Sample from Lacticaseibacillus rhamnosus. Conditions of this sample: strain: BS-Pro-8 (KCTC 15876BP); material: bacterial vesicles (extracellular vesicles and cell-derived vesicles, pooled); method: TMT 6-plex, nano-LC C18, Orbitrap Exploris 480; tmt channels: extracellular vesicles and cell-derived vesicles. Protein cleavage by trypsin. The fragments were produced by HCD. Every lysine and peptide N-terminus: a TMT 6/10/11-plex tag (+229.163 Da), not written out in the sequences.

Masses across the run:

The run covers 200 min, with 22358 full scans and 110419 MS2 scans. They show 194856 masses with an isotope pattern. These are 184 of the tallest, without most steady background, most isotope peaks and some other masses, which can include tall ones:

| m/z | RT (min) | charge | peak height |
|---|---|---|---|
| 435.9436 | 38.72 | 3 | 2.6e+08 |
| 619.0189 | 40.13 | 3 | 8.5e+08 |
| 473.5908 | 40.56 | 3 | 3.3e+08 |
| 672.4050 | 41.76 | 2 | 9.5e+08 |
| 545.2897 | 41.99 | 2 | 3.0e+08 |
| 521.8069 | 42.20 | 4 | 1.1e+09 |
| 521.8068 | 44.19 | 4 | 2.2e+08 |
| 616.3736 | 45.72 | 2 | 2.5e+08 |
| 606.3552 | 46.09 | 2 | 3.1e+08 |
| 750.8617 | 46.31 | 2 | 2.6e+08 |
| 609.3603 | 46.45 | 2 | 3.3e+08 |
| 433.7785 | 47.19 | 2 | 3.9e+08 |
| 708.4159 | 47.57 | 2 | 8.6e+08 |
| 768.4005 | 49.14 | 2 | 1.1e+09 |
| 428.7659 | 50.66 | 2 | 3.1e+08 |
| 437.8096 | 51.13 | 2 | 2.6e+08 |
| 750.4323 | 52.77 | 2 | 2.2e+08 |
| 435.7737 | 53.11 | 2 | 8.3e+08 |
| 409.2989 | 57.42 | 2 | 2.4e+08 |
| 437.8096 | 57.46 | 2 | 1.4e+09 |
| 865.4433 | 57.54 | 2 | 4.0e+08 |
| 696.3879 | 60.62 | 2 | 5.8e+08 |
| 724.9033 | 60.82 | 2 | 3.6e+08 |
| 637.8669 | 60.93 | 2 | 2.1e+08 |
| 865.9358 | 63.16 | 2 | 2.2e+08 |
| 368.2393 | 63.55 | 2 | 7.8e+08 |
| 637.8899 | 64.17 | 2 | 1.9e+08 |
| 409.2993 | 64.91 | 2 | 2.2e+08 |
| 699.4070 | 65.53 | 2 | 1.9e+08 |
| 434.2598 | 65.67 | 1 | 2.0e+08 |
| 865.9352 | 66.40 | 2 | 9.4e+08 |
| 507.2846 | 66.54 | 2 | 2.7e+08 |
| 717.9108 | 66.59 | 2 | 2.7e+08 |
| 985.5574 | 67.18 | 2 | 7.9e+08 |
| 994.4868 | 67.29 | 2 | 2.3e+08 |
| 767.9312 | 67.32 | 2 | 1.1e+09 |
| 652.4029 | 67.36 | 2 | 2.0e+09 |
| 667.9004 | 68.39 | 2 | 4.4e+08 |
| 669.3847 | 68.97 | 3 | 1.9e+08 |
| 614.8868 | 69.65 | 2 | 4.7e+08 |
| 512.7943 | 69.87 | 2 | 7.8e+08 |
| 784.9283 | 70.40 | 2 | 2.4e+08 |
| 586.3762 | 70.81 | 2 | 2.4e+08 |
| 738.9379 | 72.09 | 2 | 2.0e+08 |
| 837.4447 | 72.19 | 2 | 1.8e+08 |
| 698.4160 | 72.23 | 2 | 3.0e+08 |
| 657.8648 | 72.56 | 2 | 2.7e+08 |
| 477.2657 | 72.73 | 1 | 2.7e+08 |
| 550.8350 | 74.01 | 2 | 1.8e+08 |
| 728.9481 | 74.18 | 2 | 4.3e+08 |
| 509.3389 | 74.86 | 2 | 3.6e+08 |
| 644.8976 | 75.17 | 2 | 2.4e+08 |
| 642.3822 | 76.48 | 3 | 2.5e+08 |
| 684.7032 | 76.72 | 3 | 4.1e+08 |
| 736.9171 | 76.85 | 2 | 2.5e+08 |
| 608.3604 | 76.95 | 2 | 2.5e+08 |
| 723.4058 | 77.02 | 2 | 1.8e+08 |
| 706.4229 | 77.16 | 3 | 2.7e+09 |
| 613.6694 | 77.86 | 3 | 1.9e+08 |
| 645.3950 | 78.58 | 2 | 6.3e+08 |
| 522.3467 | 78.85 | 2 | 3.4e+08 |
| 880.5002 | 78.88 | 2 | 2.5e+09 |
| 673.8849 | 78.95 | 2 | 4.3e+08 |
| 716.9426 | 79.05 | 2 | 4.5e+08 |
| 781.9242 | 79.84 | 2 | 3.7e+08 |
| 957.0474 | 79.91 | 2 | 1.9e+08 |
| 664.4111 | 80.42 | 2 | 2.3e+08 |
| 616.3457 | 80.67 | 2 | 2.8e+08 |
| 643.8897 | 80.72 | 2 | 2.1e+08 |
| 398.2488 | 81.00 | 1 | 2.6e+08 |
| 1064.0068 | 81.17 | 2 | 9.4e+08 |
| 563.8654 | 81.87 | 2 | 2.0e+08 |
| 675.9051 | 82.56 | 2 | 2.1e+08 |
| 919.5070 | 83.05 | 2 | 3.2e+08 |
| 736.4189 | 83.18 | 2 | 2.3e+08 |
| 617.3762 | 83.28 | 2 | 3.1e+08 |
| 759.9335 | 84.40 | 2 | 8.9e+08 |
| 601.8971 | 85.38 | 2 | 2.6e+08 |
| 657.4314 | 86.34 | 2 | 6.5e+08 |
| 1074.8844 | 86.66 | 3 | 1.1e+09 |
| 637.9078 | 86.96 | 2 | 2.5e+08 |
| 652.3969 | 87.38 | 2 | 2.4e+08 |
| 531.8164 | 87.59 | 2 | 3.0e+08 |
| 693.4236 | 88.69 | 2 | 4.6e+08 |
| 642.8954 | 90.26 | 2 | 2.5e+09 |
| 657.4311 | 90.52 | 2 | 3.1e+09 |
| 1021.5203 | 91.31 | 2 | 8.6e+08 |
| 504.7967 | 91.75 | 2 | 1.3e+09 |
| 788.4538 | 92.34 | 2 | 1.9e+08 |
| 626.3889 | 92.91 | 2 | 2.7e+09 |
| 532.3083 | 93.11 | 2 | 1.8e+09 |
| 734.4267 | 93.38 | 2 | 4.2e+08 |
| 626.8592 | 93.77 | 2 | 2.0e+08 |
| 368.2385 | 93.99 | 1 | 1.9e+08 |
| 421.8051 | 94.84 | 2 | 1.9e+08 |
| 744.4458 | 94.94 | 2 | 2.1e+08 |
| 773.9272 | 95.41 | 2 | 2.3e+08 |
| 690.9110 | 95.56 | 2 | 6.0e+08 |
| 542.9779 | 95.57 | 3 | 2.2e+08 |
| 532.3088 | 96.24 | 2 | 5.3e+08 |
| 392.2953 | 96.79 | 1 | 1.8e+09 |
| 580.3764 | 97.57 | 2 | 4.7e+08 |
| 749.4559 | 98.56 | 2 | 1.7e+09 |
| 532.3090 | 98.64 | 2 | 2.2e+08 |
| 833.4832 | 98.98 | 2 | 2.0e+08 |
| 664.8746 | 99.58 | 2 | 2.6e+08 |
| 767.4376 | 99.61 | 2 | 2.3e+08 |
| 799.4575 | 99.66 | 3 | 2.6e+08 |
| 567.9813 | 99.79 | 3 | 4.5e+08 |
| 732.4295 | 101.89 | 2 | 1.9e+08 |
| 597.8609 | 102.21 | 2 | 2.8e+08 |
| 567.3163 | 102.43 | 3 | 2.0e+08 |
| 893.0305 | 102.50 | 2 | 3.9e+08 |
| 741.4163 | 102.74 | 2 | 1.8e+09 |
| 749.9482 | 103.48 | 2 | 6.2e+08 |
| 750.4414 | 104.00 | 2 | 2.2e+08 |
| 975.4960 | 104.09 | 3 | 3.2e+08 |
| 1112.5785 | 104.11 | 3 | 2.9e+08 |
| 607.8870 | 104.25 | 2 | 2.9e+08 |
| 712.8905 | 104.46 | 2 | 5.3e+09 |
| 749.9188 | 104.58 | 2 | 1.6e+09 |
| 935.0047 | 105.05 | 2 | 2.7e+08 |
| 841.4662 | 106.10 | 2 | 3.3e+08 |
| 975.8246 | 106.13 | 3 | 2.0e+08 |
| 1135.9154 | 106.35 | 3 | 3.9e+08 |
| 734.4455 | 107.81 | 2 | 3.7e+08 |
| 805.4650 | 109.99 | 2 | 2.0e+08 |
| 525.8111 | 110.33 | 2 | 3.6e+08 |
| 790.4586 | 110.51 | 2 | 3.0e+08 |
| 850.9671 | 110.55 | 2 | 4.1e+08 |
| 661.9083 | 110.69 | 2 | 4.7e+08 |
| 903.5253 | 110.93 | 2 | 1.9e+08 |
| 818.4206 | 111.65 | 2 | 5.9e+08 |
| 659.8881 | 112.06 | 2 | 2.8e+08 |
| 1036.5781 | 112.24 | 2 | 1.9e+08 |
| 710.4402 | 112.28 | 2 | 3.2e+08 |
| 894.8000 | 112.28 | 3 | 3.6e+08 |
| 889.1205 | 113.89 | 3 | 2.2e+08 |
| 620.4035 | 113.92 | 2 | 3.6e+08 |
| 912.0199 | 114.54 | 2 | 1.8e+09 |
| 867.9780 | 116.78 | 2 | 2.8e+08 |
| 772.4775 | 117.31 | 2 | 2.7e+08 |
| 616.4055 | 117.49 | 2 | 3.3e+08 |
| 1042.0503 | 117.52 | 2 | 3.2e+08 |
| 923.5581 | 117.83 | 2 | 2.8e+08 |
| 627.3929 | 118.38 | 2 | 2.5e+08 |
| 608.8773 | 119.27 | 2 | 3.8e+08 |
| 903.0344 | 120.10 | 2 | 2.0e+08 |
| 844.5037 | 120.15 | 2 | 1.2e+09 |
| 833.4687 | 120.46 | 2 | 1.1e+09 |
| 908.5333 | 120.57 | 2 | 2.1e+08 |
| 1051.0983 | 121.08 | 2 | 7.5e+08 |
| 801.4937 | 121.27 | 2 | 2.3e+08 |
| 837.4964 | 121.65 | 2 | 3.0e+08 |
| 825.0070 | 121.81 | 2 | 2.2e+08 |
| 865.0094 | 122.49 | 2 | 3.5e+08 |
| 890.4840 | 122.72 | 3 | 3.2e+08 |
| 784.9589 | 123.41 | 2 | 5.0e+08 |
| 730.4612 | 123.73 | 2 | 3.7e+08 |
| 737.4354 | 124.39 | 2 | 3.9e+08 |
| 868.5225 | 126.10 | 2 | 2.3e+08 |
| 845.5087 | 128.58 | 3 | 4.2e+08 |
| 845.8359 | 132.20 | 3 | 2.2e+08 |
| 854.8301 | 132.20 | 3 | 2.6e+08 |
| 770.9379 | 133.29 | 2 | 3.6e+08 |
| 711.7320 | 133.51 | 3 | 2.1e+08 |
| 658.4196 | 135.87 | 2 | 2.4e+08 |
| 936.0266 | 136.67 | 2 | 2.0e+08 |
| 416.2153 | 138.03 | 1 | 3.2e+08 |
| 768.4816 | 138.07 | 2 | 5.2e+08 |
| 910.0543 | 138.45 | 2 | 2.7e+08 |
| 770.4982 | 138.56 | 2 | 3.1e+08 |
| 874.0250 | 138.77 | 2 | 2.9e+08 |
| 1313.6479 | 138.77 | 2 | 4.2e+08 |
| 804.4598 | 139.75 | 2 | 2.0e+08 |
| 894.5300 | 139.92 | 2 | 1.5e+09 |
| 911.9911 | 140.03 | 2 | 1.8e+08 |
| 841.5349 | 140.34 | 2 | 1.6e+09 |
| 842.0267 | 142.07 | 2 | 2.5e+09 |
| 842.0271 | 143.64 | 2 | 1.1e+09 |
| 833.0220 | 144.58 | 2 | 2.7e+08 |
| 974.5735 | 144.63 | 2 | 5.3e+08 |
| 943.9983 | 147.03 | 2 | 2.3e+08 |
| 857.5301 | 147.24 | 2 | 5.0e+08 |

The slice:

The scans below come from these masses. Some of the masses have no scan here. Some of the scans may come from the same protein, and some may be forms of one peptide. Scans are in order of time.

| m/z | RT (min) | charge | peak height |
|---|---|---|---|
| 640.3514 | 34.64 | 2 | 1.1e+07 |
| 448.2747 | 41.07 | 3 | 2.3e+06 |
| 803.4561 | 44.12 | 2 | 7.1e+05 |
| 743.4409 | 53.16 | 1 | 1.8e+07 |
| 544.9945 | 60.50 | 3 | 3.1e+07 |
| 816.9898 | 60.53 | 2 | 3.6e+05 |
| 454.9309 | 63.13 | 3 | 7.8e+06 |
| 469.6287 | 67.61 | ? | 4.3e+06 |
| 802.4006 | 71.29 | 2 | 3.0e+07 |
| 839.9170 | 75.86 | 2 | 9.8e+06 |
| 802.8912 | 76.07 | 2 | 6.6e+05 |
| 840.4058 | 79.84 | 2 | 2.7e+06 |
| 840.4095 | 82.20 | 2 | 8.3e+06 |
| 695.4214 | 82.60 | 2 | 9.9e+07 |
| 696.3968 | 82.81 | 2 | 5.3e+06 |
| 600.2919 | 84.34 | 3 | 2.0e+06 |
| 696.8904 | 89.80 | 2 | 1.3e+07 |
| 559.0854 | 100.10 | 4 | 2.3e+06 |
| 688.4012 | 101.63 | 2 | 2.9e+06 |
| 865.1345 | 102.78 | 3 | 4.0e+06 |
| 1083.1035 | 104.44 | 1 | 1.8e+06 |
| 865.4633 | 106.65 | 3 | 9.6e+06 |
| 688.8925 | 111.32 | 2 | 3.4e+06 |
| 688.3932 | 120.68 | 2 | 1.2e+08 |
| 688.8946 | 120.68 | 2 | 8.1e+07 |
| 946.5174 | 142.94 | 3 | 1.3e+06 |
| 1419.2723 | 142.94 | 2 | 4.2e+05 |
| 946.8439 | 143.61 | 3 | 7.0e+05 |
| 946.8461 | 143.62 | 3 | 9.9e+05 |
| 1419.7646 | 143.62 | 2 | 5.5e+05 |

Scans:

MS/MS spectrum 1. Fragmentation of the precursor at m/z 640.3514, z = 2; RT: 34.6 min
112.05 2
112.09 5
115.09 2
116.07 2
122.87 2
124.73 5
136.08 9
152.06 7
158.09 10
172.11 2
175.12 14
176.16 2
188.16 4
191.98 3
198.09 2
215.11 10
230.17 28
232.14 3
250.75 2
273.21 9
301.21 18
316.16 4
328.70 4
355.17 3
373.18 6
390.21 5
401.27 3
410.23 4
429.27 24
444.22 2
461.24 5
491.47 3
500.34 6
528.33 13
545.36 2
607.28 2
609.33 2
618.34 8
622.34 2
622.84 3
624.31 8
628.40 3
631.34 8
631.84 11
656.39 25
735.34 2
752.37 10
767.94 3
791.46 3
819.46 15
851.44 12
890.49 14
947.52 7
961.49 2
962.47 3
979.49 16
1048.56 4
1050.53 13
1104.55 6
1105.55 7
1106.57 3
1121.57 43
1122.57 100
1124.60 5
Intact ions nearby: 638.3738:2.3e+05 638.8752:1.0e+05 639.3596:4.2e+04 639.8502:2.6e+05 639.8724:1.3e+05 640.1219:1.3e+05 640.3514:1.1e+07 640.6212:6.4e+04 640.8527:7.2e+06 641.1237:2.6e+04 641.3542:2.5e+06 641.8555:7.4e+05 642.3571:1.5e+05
Ranked matches:
#1 AQVQYAGTGR (prob. 0.99)
Fragment annotation: tag ion (230.17), b4 (656.39), b2 (429.27), b1 (301.21), y9 (979.49), b5 (819.46), y1 (175.12), b6 (890.49), b3 (528.33), y8 (851.44), parent-NH3(2+) (631.84), y7 (752.37), y1-NH3 (158.09), y2-NH3 (215.11), immonium Y (136.08), a1 (273.21), y6 (624.31), parent-H2O(2+) (631.34), b7 (947.52), y4-NH3 (373.18), a3 (500.34), immonium R-NH3 (112.09), y4 (390.21), y5 (461.24), y3-NH3 (316.16), b8 (1048.56), a2 (401.27), a5 (791.46), a4 (628.40), y9-NH3 (962.47), y2 (232.14), y9-H2O (961.49), y5-NH3 (444.22), y6-NH3 (607.28), y7-NH3 (735.34)

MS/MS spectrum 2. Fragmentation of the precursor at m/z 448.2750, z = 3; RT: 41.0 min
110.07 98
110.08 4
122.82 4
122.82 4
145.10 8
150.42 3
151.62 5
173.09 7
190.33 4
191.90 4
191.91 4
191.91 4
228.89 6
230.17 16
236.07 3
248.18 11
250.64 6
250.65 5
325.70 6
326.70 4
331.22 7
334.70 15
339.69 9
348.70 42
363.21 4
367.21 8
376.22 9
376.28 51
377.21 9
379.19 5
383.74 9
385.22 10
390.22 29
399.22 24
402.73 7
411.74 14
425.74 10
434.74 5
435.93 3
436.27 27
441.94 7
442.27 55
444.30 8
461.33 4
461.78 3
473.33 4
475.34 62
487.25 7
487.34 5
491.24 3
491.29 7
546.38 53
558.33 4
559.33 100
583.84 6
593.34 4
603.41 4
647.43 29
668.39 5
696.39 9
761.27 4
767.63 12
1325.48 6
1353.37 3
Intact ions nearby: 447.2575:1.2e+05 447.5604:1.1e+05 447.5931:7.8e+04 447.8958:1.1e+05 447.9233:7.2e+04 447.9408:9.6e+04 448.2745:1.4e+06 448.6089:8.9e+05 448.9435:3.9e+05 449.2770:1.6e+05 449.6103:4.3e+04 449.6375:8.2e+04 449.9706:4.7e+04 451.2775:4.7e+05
Ranked matches:
#1 TLDHTAVK (prob. 0.99)
Fragment annotation: b3 (559.33), immonium H (110.07), y2 (475.34), parent-H2O(3+) (442.27), y3 (546.38), y1 (376.28), b4(2+) (348.70), y4 (647.43), b5-H2O(2+) (390.22), b5(2+) (399.22), tag ion (230.17), b6-H2O(2+) (425.74), y5-H2O(2+) (383.74), b4 (696.39), b4-H2O(2+) (339.69), b2 (444.30), internal-TA-CO (145.10), internal-TA (173.09), b1 (331.22), a4 (668.39), b6(2+) (434.74)

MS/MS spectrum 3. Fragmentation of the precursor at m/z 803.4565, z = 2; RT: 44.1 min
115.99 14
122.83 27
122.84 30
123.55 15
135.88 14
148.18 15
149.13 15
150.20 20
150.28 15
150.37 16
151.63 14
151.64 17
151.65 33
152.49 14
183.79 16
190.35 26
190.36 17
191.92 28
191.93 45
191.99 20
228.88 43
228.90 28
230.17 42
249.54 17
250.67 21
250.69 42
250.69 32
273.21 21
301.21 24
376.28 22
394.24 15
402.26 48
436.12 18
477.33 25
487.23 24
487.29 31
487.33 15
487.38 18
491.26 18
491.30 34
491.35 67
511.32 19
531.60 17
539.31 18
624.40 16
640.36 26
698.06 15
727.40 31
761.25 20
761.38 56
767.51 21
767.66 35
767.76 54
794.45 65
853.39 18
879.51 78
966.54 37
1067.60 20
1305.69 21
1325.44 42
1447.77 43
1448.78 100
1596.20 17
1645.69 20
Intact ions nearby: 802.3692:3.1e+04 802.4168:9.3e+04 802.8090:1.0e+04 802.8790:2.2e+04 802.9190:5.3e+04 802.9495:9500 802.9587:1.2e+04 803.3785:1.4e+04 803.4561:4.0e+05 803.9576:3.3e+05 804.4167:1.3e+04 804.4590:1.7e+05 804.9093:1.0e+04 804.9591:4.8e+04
Ranked matches:
#1 ATHTSPASFTK (prob. 0.99)
Fragment annotation: y6 (879.51), parent-H2O(2+) (794.45), b2 (402.26), tag ion (230.17), y7 (966.54), b5 (727.40), b4 (640.36), y2 (477.33), b1 (301.21), y1 (376.28), y10 (1305.69), a1 (273.21), y8 (1067.60), a3 (511.32), b3 (539.31), y3 (624.40)

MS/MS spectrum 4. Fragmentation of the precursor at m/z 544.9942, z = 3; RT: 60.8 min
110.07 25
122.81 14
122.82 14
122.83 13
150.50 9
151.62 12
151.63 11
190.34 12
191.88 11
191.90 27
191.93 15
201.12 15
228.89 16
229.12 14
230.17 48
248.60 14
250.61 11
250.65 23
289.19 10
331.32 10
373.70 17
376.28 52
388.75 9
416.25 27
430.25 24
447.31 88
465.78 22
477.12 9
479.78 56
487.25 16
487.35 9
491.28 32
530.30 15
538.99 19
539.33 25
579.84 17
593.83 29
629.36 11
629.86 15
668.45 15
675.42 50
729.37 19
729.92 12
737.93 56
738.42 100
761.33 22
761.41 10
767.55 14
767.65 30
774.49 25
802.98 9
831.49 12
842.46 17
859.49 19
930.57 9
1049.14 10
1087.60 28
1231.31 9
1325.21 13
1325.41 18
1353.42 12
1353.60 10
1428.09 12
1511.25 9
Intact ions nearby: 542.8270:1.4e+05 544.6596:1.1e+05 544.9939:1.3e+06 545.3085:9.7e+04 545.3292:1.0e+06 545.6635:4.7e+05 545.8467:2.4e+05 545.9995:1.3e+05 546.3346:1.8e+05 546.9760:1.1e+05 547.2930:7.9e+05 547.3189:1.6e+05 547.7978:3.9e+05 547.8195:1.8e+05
Ranked matches:
#1 SRGESIVEVAK (prob. 0.99)
Fragment annotation: y2 (447.31), b7(2+) (479.78), y1 (376.28), y4 (675.42), tag ion (230.17), b9(2+) (593.83), b8 (1087.60), y5 (774.49), parent-H2O(3+) iso1 (539.33), b6(2+) (430.25), b6 (859.49), b5-NH3 (729.37), parent-H2O(3+) (538.99), b5(2+) (373.70), b6-NH3 (842.46), b10(2+) iso1 (629.86), a6 (831.49), b10(2+) (629.36)

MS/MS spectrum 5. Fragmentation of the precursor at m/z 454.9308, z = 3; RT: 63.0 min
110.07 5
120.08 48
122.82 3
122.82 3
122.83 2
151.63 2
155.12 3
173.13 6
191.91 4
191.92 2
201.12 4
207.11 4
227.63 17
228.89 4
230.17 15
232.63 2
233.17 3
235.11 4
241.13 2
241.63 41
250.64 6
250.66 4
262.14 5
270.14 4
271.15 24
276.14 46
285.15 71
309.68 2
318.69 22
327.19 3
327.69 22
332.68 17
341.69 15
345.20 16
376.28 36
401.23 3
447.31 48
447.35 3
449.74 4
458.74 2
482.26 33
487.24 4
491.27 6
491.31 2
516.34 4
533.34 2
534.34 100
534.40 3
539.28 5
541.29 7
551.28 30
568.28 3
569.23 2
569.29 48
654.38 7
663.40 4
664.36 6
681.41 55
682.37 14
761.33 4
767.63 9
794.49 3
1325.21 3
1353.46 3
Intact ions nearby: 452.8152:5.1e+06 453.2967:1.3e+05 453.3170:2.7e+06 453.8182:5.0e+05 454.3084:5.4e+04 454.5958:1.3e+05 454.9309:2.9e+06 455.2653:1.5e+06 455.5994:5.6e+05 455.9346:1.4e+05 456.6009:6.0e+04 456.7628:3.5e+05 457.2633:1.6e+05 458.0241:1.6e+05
Ranked matches:
#1 DHSLFSAK (prob. 0.99)
Fragment annotation: y3 (534.34), b3(2+) (285.15), y4 (681.41), b3 (569.29), y2 (447.31), immonium F (120.08), b3-H2O(2+) (276.14), b2(2+) (241.63), y1 (376.28), b2 (482.26), b3-H2O (551.28), b4-H2O(2+) (332.68), b1 (345.20), tag ion (230.17), b4(2+) (341.69), b4 (682.37), a3 (541.29), a4 (654.38), internal-SL-CO (173.13), b4-H2O (664.36), immonium H (110.07), internal-FS (235.11), y3-H2O (516.34), b6-H2O(2+) (449.74), y4-H2O (663.40), internal-SL (201.12), internal-FS-CO (207.11), y5 (794.49), b6(2+) (458.74), b2-H2O(2+) (232.63)

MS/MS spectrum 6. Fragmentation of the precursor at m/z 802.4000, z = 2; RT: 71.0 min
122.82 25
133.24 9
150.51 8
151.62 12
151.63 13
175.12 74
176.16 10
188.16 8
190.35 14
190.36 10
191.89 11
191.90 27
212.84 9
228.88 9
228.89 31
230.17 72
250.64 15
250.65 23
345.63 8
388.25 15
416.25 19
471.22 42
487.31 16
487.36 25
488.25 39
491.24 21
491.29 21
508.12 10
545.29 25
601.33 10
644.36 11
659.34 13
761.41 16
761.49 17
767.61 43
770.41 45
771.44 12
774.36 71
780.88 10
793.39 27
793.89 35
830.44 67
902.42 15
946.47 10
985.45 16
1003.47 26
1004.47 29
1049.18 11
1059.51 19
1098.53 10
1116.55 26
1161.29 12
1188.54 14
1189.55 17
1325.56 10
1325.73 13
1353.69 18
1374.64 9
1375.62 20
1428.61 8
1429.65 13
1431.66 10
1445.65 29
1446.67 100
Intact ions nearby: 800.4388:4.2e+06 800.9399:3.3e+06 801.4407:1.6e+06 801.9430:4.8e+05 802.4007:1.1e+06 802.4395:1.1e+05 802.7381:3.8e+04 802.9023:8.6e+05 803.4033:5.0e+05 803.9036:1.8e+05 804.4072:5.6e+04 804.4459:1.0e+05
Ranked matches:
#1 WENDQTIPSER (prob. 0.99)
Fragment annotation: y1 (175.12), tag ion (230.17), b4 (774.36), y7 (830.44), y4-NH3 (471.22), y4 (488.25), parent-NH3(2+) (793.89), b6 iso1 (1004.47), parent-H2O(2+) (793.39), b6 (1003.47), b7 (1116.55), b2 (545.29), b1 (416.25), y9 (1059.51), b6-H2O (985.45), a1 (388.25), b5 (902.42), b3 (659.34), b7-H2O (1098.53), y5 (601.33)

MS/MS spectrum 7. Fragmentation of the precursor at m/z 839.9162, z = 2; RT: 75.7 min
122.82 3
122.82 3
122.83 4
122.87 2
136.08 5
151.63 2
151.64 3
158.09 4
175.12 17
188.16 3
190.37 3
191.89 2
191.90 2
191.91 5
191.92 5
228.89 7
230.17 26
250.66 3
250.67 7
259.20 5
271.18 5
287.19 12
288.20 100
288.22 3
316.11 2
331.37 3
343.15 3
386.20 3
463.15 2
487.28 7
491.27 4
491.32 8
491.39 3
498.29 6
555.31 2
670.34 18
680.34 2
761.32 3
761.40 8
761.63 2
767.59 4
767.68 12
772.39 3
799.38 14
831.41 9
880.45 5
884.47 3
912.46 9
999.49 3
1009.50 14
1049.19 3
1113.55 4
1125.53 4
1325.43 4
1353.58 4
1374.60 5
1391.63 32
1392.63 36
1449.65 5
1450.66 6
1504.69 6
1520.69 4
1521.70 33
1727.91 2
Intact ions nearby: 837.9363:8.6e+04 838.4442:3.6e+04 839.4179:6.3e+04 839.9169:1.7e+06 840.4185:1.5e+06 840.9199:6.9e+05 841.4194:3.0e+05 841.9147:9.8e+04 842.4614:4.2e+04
Ranked matches:
#1 GPNGDEISNYDLR (prob. 0.99)
Fragment annotation: y2 (288.20), y12 (1392.63), b11 (1391.63), tag ion (230.17), b5 (670.34), y1 (175.12), y8 (1009.50), b6 (799.38), b1 (287.19), parent-NH3(2+) (831.41), b7 (912.46), b3 (498.29), y7 (880.45), y2-NH3 (271.18), a1 (259.20), immonium Y (136.08), b11-NH3 (1374.60), b9 (1113.55), y1-NH3 (158.09), a7 (884.47), y3-NH3 (386.20), b8 (999.49), y5 (680.34), b4 (555.31)

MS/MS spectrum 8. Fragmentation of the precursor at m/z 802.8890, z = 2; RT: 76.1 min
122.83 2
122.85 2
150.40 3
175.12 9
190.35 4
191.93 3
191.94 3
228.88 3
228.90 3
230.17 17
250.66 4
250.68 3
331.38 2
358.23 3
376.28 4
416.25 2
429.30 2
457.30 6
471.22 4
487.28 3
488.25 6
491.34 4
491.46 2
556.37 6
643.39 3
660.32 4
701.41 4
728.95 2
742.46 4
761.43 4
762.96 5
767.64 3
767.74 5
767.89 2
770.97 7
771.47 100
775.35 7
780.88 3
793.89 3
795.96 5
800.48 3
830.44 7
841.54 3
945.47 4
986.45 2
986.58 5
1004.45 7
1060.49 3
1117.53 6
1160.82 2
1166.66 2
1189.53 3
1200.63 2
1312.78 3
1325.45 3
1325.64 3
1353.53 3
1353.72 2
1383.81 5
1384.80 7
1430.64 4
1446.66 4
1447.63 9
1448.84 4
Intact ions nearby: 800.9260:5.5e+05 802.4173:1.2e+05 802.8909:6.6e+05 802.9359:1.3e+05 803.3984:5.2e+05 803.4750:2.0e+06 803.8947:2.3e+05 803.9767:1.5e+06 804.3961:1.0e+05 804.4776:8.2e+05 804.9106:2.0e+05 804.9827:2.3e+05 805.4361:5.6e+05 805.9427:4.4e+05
Compared with scan 6, the neutral mass is about 0.98 Da heavier. Shared peaks include scan 6's b1, y1, y4 and y7. Moved by the same mass: that scan's b3 to 660.32, b4 to 775.35, b6 to 1004.45, b7 to 1117.53, y9 to 1060.49.
Ranked matches:
#1 WEN[+0.9840]DQTIPSER (prob. 0.99)
Fragment annotation: tag ion (230.17), y1 (175.12), b6 (1004.45), y7 (830.44), b4 (775.35), y4 (488.25), b7 (1117.53), y4-NH3 (471.22), y8 (945.47), b3 (660.32), parent-H2O(2+) (793.89), y9 (1060.49), y10 (1189.53), b1 (416.25), b6-H2O (986.45)

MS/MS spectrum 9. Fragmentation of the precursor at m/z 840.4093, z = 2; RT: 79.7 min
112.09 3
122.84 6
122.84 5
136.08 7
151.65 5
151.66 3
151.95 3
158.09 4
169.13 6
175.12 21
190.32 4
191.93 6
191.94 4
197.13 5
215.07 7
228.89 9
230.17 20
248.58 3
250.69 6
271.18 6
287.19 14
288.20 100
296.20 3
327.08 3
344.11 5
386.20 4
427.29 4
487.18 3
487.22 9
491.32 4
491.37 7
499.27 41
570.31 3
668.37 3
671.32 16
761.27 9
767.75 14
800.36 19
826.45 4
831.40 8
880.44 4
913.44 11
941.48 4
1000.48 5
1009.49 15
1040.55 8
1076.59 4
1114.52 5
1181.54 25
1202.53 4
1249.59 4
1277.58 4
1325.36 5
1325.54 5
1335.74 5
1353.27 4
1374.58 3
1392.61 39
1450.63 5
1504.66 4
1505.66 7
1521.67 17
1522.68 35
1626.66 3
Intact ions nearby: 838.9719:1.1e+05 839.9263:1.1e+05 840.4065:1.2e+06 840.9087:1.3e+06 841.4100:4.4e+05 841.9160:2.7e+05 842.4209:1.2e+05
Compared with scan 7, this peptide measures about 0.99 Da heavier. The peaks in common include that scan's b1, y1, y2, y7 and y8. Moved by the same mass: scan 7's b3 to 499.27, b5 to 671.32, b6 to 800.36, b7 to 913.44, b8 to 1000.48.
Ranked matches:
#1 GPN[+0.9840]GDEISNYDLR (prob. 0.99)
Fragment annotation: y2 (288.20), b3 (499.27), b11 (1392.61), y10 (1181.54), y1 (175.12), tag ion (230.17), b6 (800.36), b5 (671.32), y8 (1009.49), b1 (287.19), b7 (913.44), parent-H2O(2+) (831.40), immonium Y (136.08), y2-NH3 (271.18), b9 (1114.52), b8 (1000.48), y1-NH3 (158.09), y3-NH3 (386.20), y7 (880.44), a10 (1249.59), b10 (1277.58), immonium R-NH3 (112.09)

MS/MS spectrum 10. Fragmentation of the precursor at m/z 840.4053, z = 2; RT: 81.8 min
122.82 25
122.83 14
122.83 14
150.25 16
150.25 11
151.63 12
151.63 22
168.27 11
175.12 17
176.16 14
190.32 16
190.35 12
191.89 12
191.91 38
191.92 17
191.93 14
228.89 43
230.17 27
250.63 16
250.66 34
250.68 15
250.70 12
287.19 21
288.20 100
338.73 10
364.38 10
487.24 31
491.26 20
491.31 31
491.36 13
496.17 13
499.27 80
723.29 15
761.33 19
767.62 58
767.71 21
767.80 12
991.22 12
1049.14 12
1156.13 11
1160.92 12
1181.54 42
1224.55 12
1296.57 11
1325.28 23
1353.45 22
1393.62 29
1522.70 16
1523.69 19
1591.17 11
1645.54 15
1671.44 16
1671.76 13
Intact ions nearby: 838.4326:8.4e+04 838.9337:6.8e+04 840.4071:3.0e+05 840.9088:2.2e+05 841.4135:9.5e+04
The same precursor as scan 9, but 2 min later. The peaks in common include that scan's b1, b3, y1, y2 and y10.
Ranked matches:
#1 GPN[+0.9840]GDEISNYDLR (prob. 0.55)
#2 other (prob. 0.45)
Fragment annotation: y2 (288.20), b3 (499.27), y10 (1181.54), y12 (1393.62), tag ion (230.17), b1 (287.19), y1 (175.12), y11 (1296.57)

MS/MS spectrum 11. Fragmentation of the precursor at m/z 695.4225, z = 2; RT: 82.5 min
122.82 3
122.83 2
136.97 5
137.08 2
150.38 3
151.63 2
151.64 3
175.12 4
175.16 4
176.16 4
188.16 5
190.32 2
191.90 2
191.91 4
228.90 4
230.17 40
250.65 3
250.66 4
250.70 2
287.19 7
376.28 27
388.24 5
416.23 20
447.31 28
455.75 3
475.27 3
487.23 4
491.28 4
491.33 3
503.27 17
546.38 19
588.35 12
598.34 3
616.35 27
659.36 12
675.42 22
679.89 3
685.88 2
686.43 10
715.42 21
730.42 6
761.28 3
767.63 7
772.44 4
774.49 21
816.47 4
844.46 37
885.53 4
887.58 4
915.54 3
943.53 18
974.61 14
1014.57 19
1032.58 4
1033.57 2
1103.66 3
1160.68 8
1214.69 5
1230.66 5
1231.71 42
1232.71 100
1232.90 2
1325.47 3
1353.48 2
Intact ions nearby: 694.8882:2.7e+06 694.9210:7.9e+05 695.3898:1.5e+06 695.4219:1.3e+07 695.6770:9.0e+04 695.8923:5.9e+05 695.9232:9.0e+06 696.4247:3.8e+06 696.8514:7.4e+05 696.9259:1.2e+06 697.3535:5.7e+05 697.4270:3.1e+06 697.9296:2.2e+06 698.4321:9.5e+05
Compared with scan 4, the neutral mass is about 243.13 Da lighter. Shared peaks include scan 4's y1, y2, y4 and y5. Shifted by that mass: that scan's b6 to 616.35 (b4 here), b8 to 844.46 (b6 here).
Ranked matches:
#1 GESIVEVAK (prob. 0.99)
Fragment annotation: tag ion (230.17), b6 (844.46), y2 (447.31), b4 (616.35), y1 (376.28), y4 (675.42), b5 (715.42), y5 (774.49), b2 (416.23), y3 (546.38), b8 (1014.57), b7 (943.53), b3 (503.27), y7 (974.61), a4 (588.35), b1 (287.19), a2 (388.24), y6 (887.58), a6 (816.47), y8 (1103.66), b4-H2O (598.34), a3 (475.27), a7 (915.54)
Probably mixed in: SNLDILQNSR, 2+, precursor 694.89. Ions: y1 (175.12), b4 (659.36), y6 (730.42), b5 (772.44), b6 (885.53)

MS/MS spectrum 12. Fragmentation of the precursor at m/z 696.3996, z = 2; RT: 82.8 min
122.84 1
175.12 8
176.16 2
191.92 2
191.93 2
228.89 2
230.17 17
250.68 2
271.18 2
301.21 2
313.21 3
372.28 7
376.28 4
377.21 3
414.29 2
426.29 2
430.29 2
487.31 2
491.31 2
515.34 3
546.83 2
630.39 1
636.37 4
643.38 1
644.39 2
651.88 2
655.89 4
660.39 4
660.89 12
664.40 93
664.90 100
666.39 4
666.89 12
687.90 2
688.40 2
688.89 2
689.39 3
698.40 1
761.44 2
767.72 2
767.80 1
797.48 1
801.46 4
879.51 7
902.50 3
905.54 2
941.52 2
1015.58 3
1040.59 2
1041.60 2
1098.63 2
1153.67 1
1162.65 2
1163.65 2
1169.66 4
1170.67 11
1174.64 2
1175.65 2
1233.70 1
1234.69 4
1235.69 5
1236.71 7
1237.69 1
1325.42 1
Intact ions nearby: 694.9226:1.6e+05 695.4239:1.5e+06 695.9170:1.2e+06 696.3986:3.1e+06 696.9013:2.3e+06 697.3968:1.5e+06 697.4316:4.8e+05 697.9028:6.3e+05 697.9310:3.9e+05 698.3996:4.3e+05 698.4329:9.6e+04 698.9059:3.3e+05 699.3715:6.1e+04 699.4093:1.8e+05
Ranked matches:
#1 M[+15.9949]ITNGVGSVLR (prob. 0.90)
Fragment annotation: parent-CH4SO(2+) iso1 (664.90), parent-CH4SO(2+) (664.40), tag ion (230.17), y1 (175.12), y8 (801.46), y9 (902.50), b1 (377.21), y10 (1015.58), y2-NH3 (271.18), b2-CH4SO (426.29), b8-CH4SO (941.52), b9-CH4SO iso1 (1041.60), b9-CH4SO (1040.59), y6 (630.39), b6-CH4SO (797.48), b10-CH4SO (1153.67), b5-CH4SO (698.40)

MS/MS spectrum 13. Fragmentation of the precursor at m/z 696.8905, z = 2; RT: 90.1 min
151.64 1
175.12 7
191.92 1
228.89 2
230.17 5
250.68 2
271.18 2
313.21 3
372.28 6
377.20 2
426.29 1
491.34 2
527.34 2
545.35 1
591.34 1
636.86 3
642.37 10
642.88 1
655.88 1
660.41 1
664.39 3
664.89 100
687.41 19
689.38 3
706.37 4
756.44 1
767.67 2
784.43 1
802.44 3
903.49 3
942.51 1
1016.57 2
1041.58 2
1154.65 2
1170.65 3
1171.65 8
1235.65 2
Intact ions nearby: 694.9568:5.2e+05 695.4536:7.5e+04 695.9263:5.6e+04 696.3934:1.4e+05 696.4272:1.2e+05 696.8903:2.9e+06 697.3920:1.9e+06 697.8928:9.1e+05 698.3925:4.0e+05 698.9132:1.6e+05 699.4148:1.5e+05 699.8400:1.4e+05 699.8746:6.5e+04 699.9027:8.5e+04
Against scan 12, the neutral mass is about 0.98 Da heavier. Shared peaks include that scan's b1 and y1. Moved by the same mass: that scan's y8 to 802.44, y9 to 903.49, y10 to 1016.57.
Ranked matches:
#1 M[+15.9949]ITN[+0.9840]GVGSVLR (prob. 0.99)
Fragment annotation: parent-CH4SO(2+) (664.89), y7 (687.41), b4-CH4SO (642.37), y1 (175.12), tag ion (230.17), b4 (706.37), y8 (802.44), y9 (903.49), y10 (1016.57), b1 (377.20), y2-NH3 (271.18), b3-CH4SO (527.34), b9-CH4SO (1041.58), b2-CH4SO (426.29), b8-CH4SO (942.51), y8-H2O (784.43), b3 (591.34)

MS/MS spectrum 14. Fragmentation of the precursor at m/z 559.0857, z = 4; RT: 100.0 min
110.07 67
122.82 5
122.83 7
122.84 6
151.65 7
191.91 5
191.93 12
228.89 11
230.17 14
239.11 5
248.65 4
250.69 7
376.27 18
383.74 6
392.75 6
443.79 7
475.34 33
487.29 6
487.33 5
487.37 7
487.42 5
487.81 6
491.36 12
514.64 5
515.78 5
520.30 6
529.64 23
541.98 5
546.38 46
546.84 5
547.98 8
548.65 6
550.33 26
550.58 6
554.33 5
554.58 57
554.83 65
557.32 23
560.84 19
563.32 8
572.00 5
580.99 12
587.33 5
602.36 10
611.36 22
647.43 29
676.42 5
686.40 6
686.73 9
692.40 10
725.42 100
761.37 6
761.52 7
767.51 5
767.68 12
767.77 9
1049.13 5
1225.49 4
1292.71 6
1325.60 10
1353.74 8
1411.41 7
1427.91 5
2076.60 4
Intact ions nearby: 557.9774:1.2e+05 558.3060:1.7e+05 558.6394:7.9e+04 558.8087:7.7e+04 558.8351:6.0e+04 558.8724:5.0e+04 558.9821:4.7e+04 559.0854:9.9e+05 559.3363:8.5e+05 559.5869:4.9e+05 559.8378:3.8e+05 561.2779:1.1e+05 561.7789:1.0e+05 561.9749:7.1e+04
Against scan 2, the neutral mass is about 890.51 Da heavier. Recurring here: scan 2's y1, y2, y3 and y4.
Ranked matches:
#1 AKVESFTLDHTAVK (prob. 0.99)
Fragment annotation: b9(2+) (725.42), immonium H (110.07), parent-NH3(4+) (554.83), parent-H2O(4+) (554.58), y3 (546.38), y2 (475.34), y4 (647.43), b10(3+) (529.64), b7(2+) (611.36), b6(2+) (560.84), y1 (376.27), tag ion (230.17), b7-H2O(2+) (602.36), b11(3+) (563.32), b4(2+) (443.79), y5-H2O(2+) (383.74), y5(2+) (392.75), internal-HT (239.11)

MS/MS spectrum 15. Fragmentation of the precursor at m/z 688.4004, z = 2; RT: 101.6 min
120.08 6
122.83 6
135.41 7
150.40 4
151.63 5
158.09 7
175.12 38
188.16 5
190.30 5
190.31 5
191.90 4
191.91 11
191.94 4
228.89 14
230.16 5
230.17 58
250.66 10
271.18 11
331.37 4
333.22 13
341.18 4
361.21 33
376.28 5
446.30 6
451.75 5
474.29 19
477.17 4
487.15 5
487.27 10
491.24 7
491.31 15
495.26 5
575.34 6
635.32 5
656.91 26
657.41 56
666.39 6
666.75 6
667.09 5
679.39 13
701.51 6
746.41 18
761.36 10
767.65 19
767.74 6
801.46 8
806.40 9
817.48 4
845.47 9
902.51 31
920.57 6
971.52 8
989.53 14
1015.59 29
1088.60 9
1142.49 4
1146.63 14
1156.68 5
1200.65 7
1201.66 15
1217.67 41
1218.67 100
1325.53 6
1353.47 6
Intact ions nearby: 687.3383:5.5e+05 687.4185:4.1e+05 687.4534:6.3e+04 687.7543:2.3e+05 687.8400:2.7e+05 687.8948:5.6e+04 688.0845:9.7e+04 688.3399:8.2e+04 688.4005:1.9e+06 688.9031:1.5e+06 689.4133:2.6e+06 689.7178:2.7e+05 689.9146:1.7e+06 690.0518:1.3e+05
Compared with scan 12, the neutral mass is about 16.00 Da lighter. Recurring here: that scan's y1, y8 and y10. Moved by the same mass: that scan's b1 to 361.21.
Ranked matches:
#1 MITNGVGSVLR (prob. 0.98)
Fragment annotation: tag ion (230.17), y1 (175.12), b1 (361.21), y10 (1015.59), b2 (474.29), b5 (746.41), b8 (989.53), a1 (333.22), parent-H2O(2+) (679.39), y2-NH3 (271.18), b9 (1088.60), b6 (845.47), y8 (801.46), b8-H2O (971.52), y1-NH3 (158.09), a2 (446.30), b3 (575.34), a6 (817.48)

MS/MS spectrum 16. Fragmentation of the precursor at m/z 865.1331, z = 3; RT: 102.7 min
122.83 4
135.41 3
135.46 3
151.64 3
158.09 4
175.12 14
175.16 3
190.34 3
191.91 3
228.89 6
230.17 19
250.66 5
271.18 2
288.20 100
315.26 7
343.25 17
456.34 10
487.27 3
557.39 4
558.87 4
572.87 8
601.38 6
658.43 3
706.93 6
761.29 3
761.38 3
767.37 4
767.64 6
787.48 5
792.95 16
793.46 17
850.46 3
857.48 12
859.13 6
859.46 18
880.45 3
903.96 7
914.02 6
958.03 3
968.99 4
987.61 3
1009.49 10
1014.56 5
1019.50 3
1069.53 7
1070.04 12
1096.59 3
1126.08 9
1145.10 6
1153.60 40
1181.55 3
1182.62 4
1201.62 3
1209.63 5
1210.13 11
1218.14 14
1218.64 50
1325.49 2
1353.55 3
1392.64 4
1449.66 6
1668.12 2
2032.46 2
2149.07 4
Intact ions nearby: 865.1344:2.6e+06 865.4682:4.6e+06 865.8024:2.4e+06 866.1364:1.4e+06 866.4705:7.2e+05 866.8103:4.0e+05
Against scan 7, this peptide measures about 914.56 Da heavier. The peaks in common include that scan's y1, y2, y7, y8 and y12.
Ranked matches:
#1 LITTEKGPNGDEISNYDLR (prob. 0.99)
Fragment annotation: y2 (288.20), b17(2+) (1153.60), tag ion (230.17), parent-NH3(3+) (859.46), b11(2+) iso1 (793.46), b1 (343.25), b11(2+) (792.95), y1 (175.12), y17(2+) iso1 (1070.04), b12(2+) (857.48), b18(2+) (1210.13), y8 (1009.49), b2 (456.34), y18(2+) (1126.08), b6(2+) (572.87), a1 (315.26), y14(2+) (903.96), y17(2+) (1069.53), y13 (1449.66), parent-H2O(3+) (859.13), b13(2+) (914.02), b9(2+) (706.93), b7(2+) (601.38), b5 (787.48), b15(2+) (1014.56), b3 (557.39), y12 (1392.64), y6 (767.37), y1-NH3 (158.09), y10 (1181.55), b18-NH3(2+) (1201.62), b4 (658.43), y7 (880.45), y2-NH3 (271.18)

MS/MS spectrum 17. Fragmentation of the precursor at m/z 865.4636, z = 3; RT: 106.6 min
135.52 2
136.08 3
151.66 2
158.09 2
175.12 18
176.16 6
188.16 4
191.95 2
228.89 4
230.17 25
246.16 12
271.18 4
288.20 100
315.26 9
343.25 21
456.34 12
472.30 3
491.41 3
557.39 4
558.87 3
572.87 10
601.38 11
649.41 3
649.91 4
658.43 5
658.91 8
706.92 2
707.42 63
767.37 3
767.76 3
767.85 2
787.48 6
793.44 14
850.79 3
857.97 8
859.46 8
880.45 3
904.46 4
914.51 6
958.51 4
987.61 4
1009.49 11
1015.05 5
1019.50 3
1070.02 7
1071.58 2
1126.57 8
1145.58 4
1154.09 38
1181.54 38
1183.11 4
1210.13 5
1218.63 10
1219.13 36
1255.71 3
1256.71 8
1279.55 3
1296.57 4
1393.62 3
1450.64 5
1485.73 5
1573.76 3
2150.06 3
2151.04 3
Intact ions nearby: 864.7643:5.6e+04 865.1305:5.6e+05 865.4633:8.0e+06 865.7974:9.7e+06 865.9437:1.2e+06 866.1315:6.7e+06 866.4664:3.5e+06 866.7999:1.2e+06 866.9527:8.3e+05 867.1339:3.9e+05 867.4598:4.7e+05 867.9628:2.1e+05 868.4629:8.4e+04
Against scan 16, this peptide measures about 0.99 Da heavier. Recurring here: that scan's b6(2+), b7(2+), y1, y2, y6, y7, y8 and y10. Moved by the same mass, divided by the ion's charge: that scan's b9(2+) to 707.42, b11(2+) to 793.44, b12(2+) to 857.97, b13(2+) to 914.51, b15(2+) to 1015.05.
Ranked matches:
#1 LITTEKGPN[+0.9840]GDEISNYDLR (prob. 0.99)
Fragment annotation: y2 (288.20), b9(2+) (707.42), b17(2+) (1154.09), y10 (1181.54), tag ion (230.17), b1 (343.25), y1 (175.12), b11(2+) (793.44), b2 (456.34), b7(2+) (601.38), y8 (1009.49), b6(2+) (572.87), a1 (315.26), y18(2+) (1126.57), parent-H2O(3+) (859.46), b12(2+) (857.97), y17(2+) (1070.02), b13(2+) (914.51), b5 (787.48), b15(2+) (1015.05), y13 (1450.64), b4 (658.43), b17-NH3(2+) (1145.58), b3 (557.39), y2-NH3 (271.18), y14(2+) (904.46), y11 (1296.57), b8(2+) (649.91), y7 (880.45), y16(2+) (1019.50), y12 (1393.62), y6 (767.37), y11-NH3 (1279.55), immonium Y (136.08), y1-NH3 (158.09)

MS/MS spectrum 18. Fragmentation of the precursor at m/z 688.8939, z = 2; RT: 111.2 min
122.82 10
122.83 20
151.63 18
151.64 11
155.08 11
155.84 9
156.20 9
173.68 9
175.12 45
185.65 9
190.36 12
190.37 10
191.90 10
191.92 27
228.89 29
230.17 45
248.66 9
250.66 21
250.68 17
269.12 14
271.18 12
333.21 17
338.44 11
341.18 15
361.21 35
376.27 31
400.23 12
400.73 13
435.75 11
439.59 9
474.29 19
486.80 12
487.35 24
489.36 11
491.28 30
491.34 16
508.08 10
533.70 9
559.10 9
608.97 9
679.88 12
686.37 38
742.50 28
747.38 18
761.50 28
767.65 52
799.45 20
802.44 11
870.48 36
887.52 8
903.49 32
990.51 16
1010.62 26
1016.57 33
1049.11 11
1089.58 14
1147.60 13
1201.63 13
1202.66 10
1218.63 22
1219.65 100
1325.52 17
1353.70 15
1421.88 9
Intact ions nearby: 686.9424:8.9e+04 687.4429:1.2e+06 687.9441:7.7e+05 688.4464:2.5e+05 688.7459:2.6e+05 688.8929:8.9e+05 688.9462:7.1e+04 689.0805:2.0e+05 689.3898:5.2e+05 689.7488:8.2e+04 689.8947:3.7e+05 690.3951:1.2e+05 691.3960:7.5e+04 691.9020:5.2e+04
Relative to scan 15, the neutral mass is about 0.99 Da heavier. Recurring here: that scan's b1, b2 and y1. Moved by the same mass: scan 15's b5 to 747.38, b8 to 990.51, b9 to 1089.58, y8 to 802.44, y10 to 1016.57.
Ranked matches:
#1 MITN[+0.9840]GVGSVLR (prob. 0.85)
#2 other (prob. 0.15)
Fragment annotation: tag ion (230.17), y1 (175.12), b1 (361.21), y10 (1016.57), b7 (903.49), b2 (474.29), b5 (747.38), a1 (333.21), b8 (990.51), b9 (1089.58), parent-H2O(2+) (679.88), y2-NH3 (271.18), y8 (802.44), b10 (1202.66)

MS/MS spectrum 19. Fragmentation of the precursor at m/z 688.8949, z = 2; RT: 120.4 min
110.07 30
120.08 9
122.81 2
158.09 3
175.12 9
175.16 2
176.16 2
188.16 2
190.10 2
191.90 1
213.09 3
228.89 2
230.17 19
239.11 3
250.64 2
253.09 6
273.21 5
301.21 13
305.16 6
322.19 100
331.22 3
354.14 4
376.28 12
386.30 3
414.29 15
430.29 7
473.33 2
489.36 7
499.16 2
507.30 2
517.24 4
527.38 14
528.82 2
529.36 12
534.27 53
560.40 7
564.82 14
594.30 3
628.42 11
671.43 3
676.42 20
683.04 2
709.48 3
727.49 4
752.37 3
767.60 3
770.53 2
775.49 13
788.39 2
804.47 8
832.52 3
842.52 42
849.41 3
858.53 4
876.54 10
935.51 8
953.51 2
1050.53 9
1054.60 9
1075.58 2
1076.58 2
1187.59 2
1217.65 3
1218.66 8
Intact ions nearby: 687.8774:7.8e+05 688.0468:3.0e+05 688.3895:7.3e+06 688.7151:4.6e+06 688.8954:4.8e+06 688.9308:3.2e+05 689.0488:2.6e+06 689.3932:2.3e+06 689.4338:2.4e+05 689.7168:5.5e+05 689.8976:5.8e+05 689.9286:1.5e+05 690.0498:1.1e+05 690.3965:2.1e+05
Ranked matches:
#1 ALLTVDPDFR selected as M+1 (prob. 0.99)
Fragment annotation: y2 (322.19), y4 (534.27), b6 (842.52), tag ion (230.17), b2 (414.29), b3 (527.38), b1 (301.21), b4 (628.42), b8 (1054.60), y1 (175.12), immonium F (120.08), y2-NH3 (305.16), a1 (273.21), b5 (727.49), y4-NH3 (517.24), a2 (386.30), internal-DP (213.09), b5-H2O (709.48), y1-NH3 (158.09), y7 (849.41), y9 iso1 (1076.58), y9 (1075.58)

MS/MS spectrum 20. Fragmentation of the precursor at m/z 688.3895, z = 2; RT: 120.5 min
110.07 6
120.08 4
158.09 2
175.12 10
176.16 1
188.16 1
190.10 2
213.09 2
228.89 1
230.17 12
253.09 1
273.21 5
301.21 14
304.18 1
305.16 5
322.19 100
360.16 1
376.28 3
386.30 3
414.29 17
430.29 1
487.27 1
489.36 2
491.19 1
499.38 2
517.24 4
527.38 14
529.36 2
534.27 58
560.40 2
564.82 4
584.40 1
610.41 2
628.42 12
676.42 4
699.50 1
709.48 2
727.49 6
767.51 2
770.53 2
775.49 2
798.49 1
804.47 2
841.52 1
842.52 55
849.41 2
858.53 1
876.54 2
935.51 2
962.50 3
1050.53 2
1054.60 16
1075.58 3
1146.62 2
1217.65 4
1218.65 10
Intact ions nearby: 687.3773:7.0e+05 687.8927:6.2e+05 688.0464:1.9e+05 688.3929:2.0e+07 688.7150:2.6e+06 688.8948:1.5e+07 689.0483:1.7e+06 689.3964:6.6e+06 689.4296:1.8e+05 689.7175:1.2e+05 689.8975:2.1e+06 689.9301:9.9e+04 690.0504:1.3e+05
Ranked matches:
#1 ALLTVDPDFR (prob. 0.90)
Fragment annotation: y2 (322.19), y4 (534.27), b6 (842.52), b2 (414.29), b8 (1054.60), b1 (301.21), b3 (527.38), b4 (628.42), tag ion (230.17), y1 (175.12), b5 (727.49), a1 (273.21), y2-NH3 (305.16), y4-NH3 (517.24), immonium F (120.08), y9 (1075.58), a2 (386.30), y8 (962.50), b4-H2O (610.41), internal-DP (213.09), b5-H2O (709.48), y1-NH3 (158.09), y7 (849.41), a3 (499.38), y2-H2O (304.18), a5 (699.50), internal-PDF (360.16)

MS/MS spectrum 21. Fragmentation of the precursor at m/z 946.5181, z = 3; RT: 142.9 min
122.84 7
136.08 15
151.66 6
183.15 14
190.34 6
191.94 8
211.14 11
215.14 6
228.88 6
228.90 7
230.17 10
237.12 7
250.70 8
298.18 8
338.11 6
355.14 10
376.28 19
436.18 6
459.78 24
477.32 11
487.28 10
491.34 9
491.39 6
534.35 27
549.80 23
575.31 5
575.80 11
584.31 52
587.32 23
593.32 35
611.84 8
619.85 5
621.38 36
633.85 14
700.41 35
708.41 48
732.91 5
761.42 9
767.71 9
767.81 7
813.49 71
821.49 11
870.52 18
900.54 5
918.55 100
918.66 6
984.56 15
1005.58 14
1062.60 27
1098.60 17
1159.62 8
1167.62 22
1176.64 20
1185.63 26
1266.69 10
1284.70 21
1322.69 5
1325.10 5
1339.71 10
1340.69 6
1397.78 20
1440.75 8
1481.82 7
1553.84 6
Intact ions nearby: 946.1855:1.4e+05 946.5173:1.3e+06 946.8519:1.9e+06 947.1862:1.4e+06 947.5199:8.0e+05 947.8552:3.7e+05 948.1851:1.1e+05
Ranked matches:
#1 IEDLIGNNSVLTYNGSPLSSGTK (prob. 0.99)
Fragment annotation: y7 (918.55), b5 (813.49), y5 (708.41), y4 (621.38), b4 (700.41), y3 (534.35), y9 (1062.60), b9 (1185.63), y7(2+) (459.78), b3 (587.32), b9-H2O (1167.62), b10 (1284.70), y10 (1176.64), b11 (1397.78), y1 (376.28), b6 (870.52), b8 (1098.60), immonium Y (136.08), b7 (984.56), y8 (1005.58), internal-PL-CO (183.15), y6 (821.49), internal-PL (211.14), y2 (477.32), tag ion (230.17), b10-H2O (1266.69), y11 (1339.71), y12 (1440.75), y10-NH3 (1159.62), internal-SPL (298.18), y13 (1553.84), internal-LT (215.14), internal-TYNG (436.18), y11-NH3 (1322.69), y7-H2O (900.54)

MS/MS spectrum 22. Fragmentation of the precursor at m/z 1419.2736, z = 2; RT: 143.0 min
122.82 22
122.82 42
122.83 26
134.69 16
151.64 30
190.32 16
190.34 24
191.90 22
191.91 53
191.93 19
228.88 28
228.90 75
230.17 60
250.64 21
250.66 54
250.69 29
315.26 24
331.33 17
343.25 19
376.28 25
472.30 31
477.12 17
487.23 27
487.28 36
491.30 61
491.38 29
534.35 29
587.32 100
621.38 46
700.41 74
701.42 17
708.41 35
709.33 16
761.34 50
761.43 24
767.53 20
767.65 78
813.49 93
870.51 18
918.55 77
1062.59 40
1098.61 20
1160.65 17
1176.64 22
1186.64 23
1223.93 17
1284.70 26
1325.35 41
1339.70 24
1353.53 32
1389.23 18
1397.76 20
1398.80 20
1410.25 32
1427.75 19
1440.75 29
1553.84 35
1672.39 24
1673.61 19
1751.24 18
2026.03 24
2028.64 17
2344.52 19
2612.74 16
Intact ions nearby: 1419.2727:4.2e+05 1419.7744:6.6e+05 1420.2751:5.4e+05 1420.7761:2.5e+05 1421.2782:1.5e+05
The same neutral mass as scan 21, in a different charge state and at about the same time. The peaks in common include that scan's y4, y5, y7, y9, y10, y11, y12 and y13.
Ranked matches:
#1 IEDLIGNNSVLTYNGSPLSSGTK (prob. 0.99)
Fragment annotation: b3 (587.32), b5 (813.49), y7 (918.55), b4 (700.41), tag ion (230.17), y4 (621.38), y9 (1062.59), y5 (708.41), y13 (1553.84), parent-H2O(2+) (1410.25), b2 (472.30), y12 (1440.75), y3 (534.35), b10 (1284.70), y1 (376.28), y11 (1339.70), a1 (315.26), y10 (1176.64), b11 (1397.76), b8 (1098.61), b1 (343.25), b6 (870.51)

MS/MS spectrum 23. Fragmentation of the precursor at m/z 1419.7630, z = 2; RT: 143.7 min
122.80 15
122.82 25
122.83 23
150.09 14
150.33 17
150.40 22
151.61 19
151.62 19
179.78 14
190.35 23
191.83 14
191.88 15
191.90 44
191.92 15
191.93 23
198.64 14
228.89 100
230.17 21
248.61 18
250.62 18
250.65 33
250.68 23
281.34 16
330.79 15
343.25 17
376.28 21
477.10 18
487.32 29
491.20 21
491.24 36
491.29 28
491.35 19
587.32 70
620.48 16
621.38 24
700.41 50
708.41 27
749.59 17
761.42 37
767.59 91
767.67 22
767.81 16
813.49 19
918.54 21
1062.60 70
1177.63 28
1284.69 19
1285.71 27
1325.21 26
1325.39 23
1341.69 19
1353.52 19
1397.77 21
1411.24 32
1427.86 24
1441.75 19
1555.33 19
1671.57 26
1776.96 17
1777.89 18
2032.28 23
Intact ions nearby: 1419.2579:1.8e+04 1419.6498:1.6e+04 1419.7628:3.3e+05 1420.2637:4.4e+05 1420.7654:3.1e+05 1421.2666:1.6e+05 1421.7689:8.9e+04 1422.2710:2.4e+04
Relative to scan 22, this peptide measures about 0.98 Da heavier. The peaks in common include that scan's b5, b10, b11, y1, y4, y5, y7 and y9. Shifted by that mass: that scan's y10 to 1177.63, y12 to 1441.75.
Ranked matches:
#1 IEDLIGNNSVLTYN[+0.9840]GSPLSSGTK (prob. 0.99)
Fragment annotation: b3 (587.32), y9 (1062.60), b4 (700.41), parent-NH3(2+) (1411.24), y10 (1177.63), y5 (708.41), y4 (621.38), y1 (376.28), tag ion (230.17), y7 (918.54), b11 (1397.77), b10 (1284.69), b5 (813.49), y12 (1441.75), b1 (343.25), b14 (1776.96)

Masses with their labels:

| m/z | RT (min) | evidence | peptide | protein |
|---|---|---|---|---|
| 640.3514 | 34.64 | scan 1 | AQVQYAGTGR | rpsI |
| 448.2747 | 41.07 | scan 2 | TLDHTAVK | luxS |
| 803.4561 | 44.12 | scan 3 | ATHTSPASFTK | Transcriptional regulator (A0A0D6U5T3) |
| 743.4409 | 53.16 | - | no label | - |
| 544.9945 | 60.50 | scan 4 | SRGESIVEVAK | Transcriptional regulator (A0A0D6U5T3) |
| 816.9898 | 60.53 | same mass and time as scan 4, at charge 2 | SRGESIVEVAK | Transcriptional regulator (A0A0D6U5T3) |
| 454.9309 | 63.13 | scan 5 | DHSLFSAK | luxS |
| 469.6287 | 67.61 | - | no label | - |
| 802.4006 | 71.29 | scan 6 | WENDQTIPSER | Transcriptional regulator (A0A0D6U5T3) |
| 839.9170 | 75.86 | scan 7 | GPNGDEISNYDLR | luxS |
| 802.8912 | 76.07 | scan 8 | WEN[+0.9840]DQTIPSER | Transcriptional regulator (A0A0D6U5T3) |
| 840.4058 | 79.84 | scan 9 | GPN[+0.9840]GDEISNYDLR | luxS |
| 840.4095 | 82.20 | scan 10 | GPN[+0.9840]GDEISNYDLR (uncertain) | luxS, if the peptide is right |
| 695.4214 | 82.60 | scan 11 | GESIVEVAK | Transcriptional regulator (A0A0D6U5T3) |
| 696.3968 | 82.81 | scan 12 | M[+15.9949]ITNGVGSVLR | Transcriptional regulator (A0A0D6U5T3) |
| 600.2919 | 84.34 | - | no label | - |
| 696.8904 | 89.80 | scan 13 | M[+15.9949]ITN[+0.9840]GVGSVLR | Transcriptional regulator (A0A0D6U5T3) |
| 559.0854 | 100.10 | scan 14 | AKVESFTLDHTAVK | luxS |
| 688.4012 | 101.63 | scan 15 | MITNGVGSVLR | Transcriptional regulator (A0A0D6U5T3) |
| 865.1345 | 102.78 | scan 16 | LITTEKGPNGDEISNYDLR | luxS |
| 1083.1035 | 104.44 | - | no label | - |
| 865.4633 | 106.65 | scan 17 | LITTEKGPN[+0.9840]GDEISNYDLR | luxS |
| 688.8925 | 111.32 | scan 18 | MITN[+0.9840]GVGSVLR | Transcriptional regulator (A0A0D6U5T3) |
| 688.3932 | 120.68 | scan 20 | ALLTVDPDFR | rpsI |
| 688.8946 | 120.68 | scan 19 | ALLTVDPDFR selected as M+1 | rpsI |
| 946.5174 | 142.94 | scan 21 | IEDLIGNNSVLTYNGSPLSSGTK | Transcriptional regulator (A0A0D6U5T3) |
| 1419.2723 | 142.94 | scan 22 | IEDLIGNNSVLTYNGSPLSSGTK | Transcriptional regulator (A0A0D6U5T3) |
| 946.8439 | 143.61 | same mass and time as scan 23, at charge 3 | IEDLIGNNSVLTYN[+0.9840]GSPLSSGTK | Transcriptional regulator (A0A0D6U5T3) |
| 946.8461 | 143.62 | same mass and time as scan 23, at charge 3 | IEDLIGNNSVLTYN[+0.9840]GSPLSSGTK | Transcriptional regulator (A0A0D6U5T3) |
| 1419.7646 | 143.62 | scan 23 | IEDLIGNNSVLTYN[+0.9840]GSPLSSGTK | Transcriptional regulator (A0A0D6U5T3) |

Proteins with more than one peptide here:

- Scans 1, 19 and 20: 2 peptides of Small ribosomal subunit protein uS9 (rpsI, A0A0E3CPJ8). These scans cover residues 2-11 and 86-95 of its 130 residues.
- Scans 2, 5, 7, 9, 14, 16 and 17: 5 peptides of S-ribosylhomocysteine lyase (luxS, A1XC58). These scans cover residues 2-15, 21-39 and 129-136 of its 157 residues. Scan 10 may belong here too.
- Scans 3, 4, 6, 8, 11, 12, 13, 15, 18, 21, 22 and 23: 6 peptides of Transcriptional regulator (BWR10_10585, A0A0D6U5T3). These scans cover residues 1-11, 16-48 and 91-113 of its 129 residues.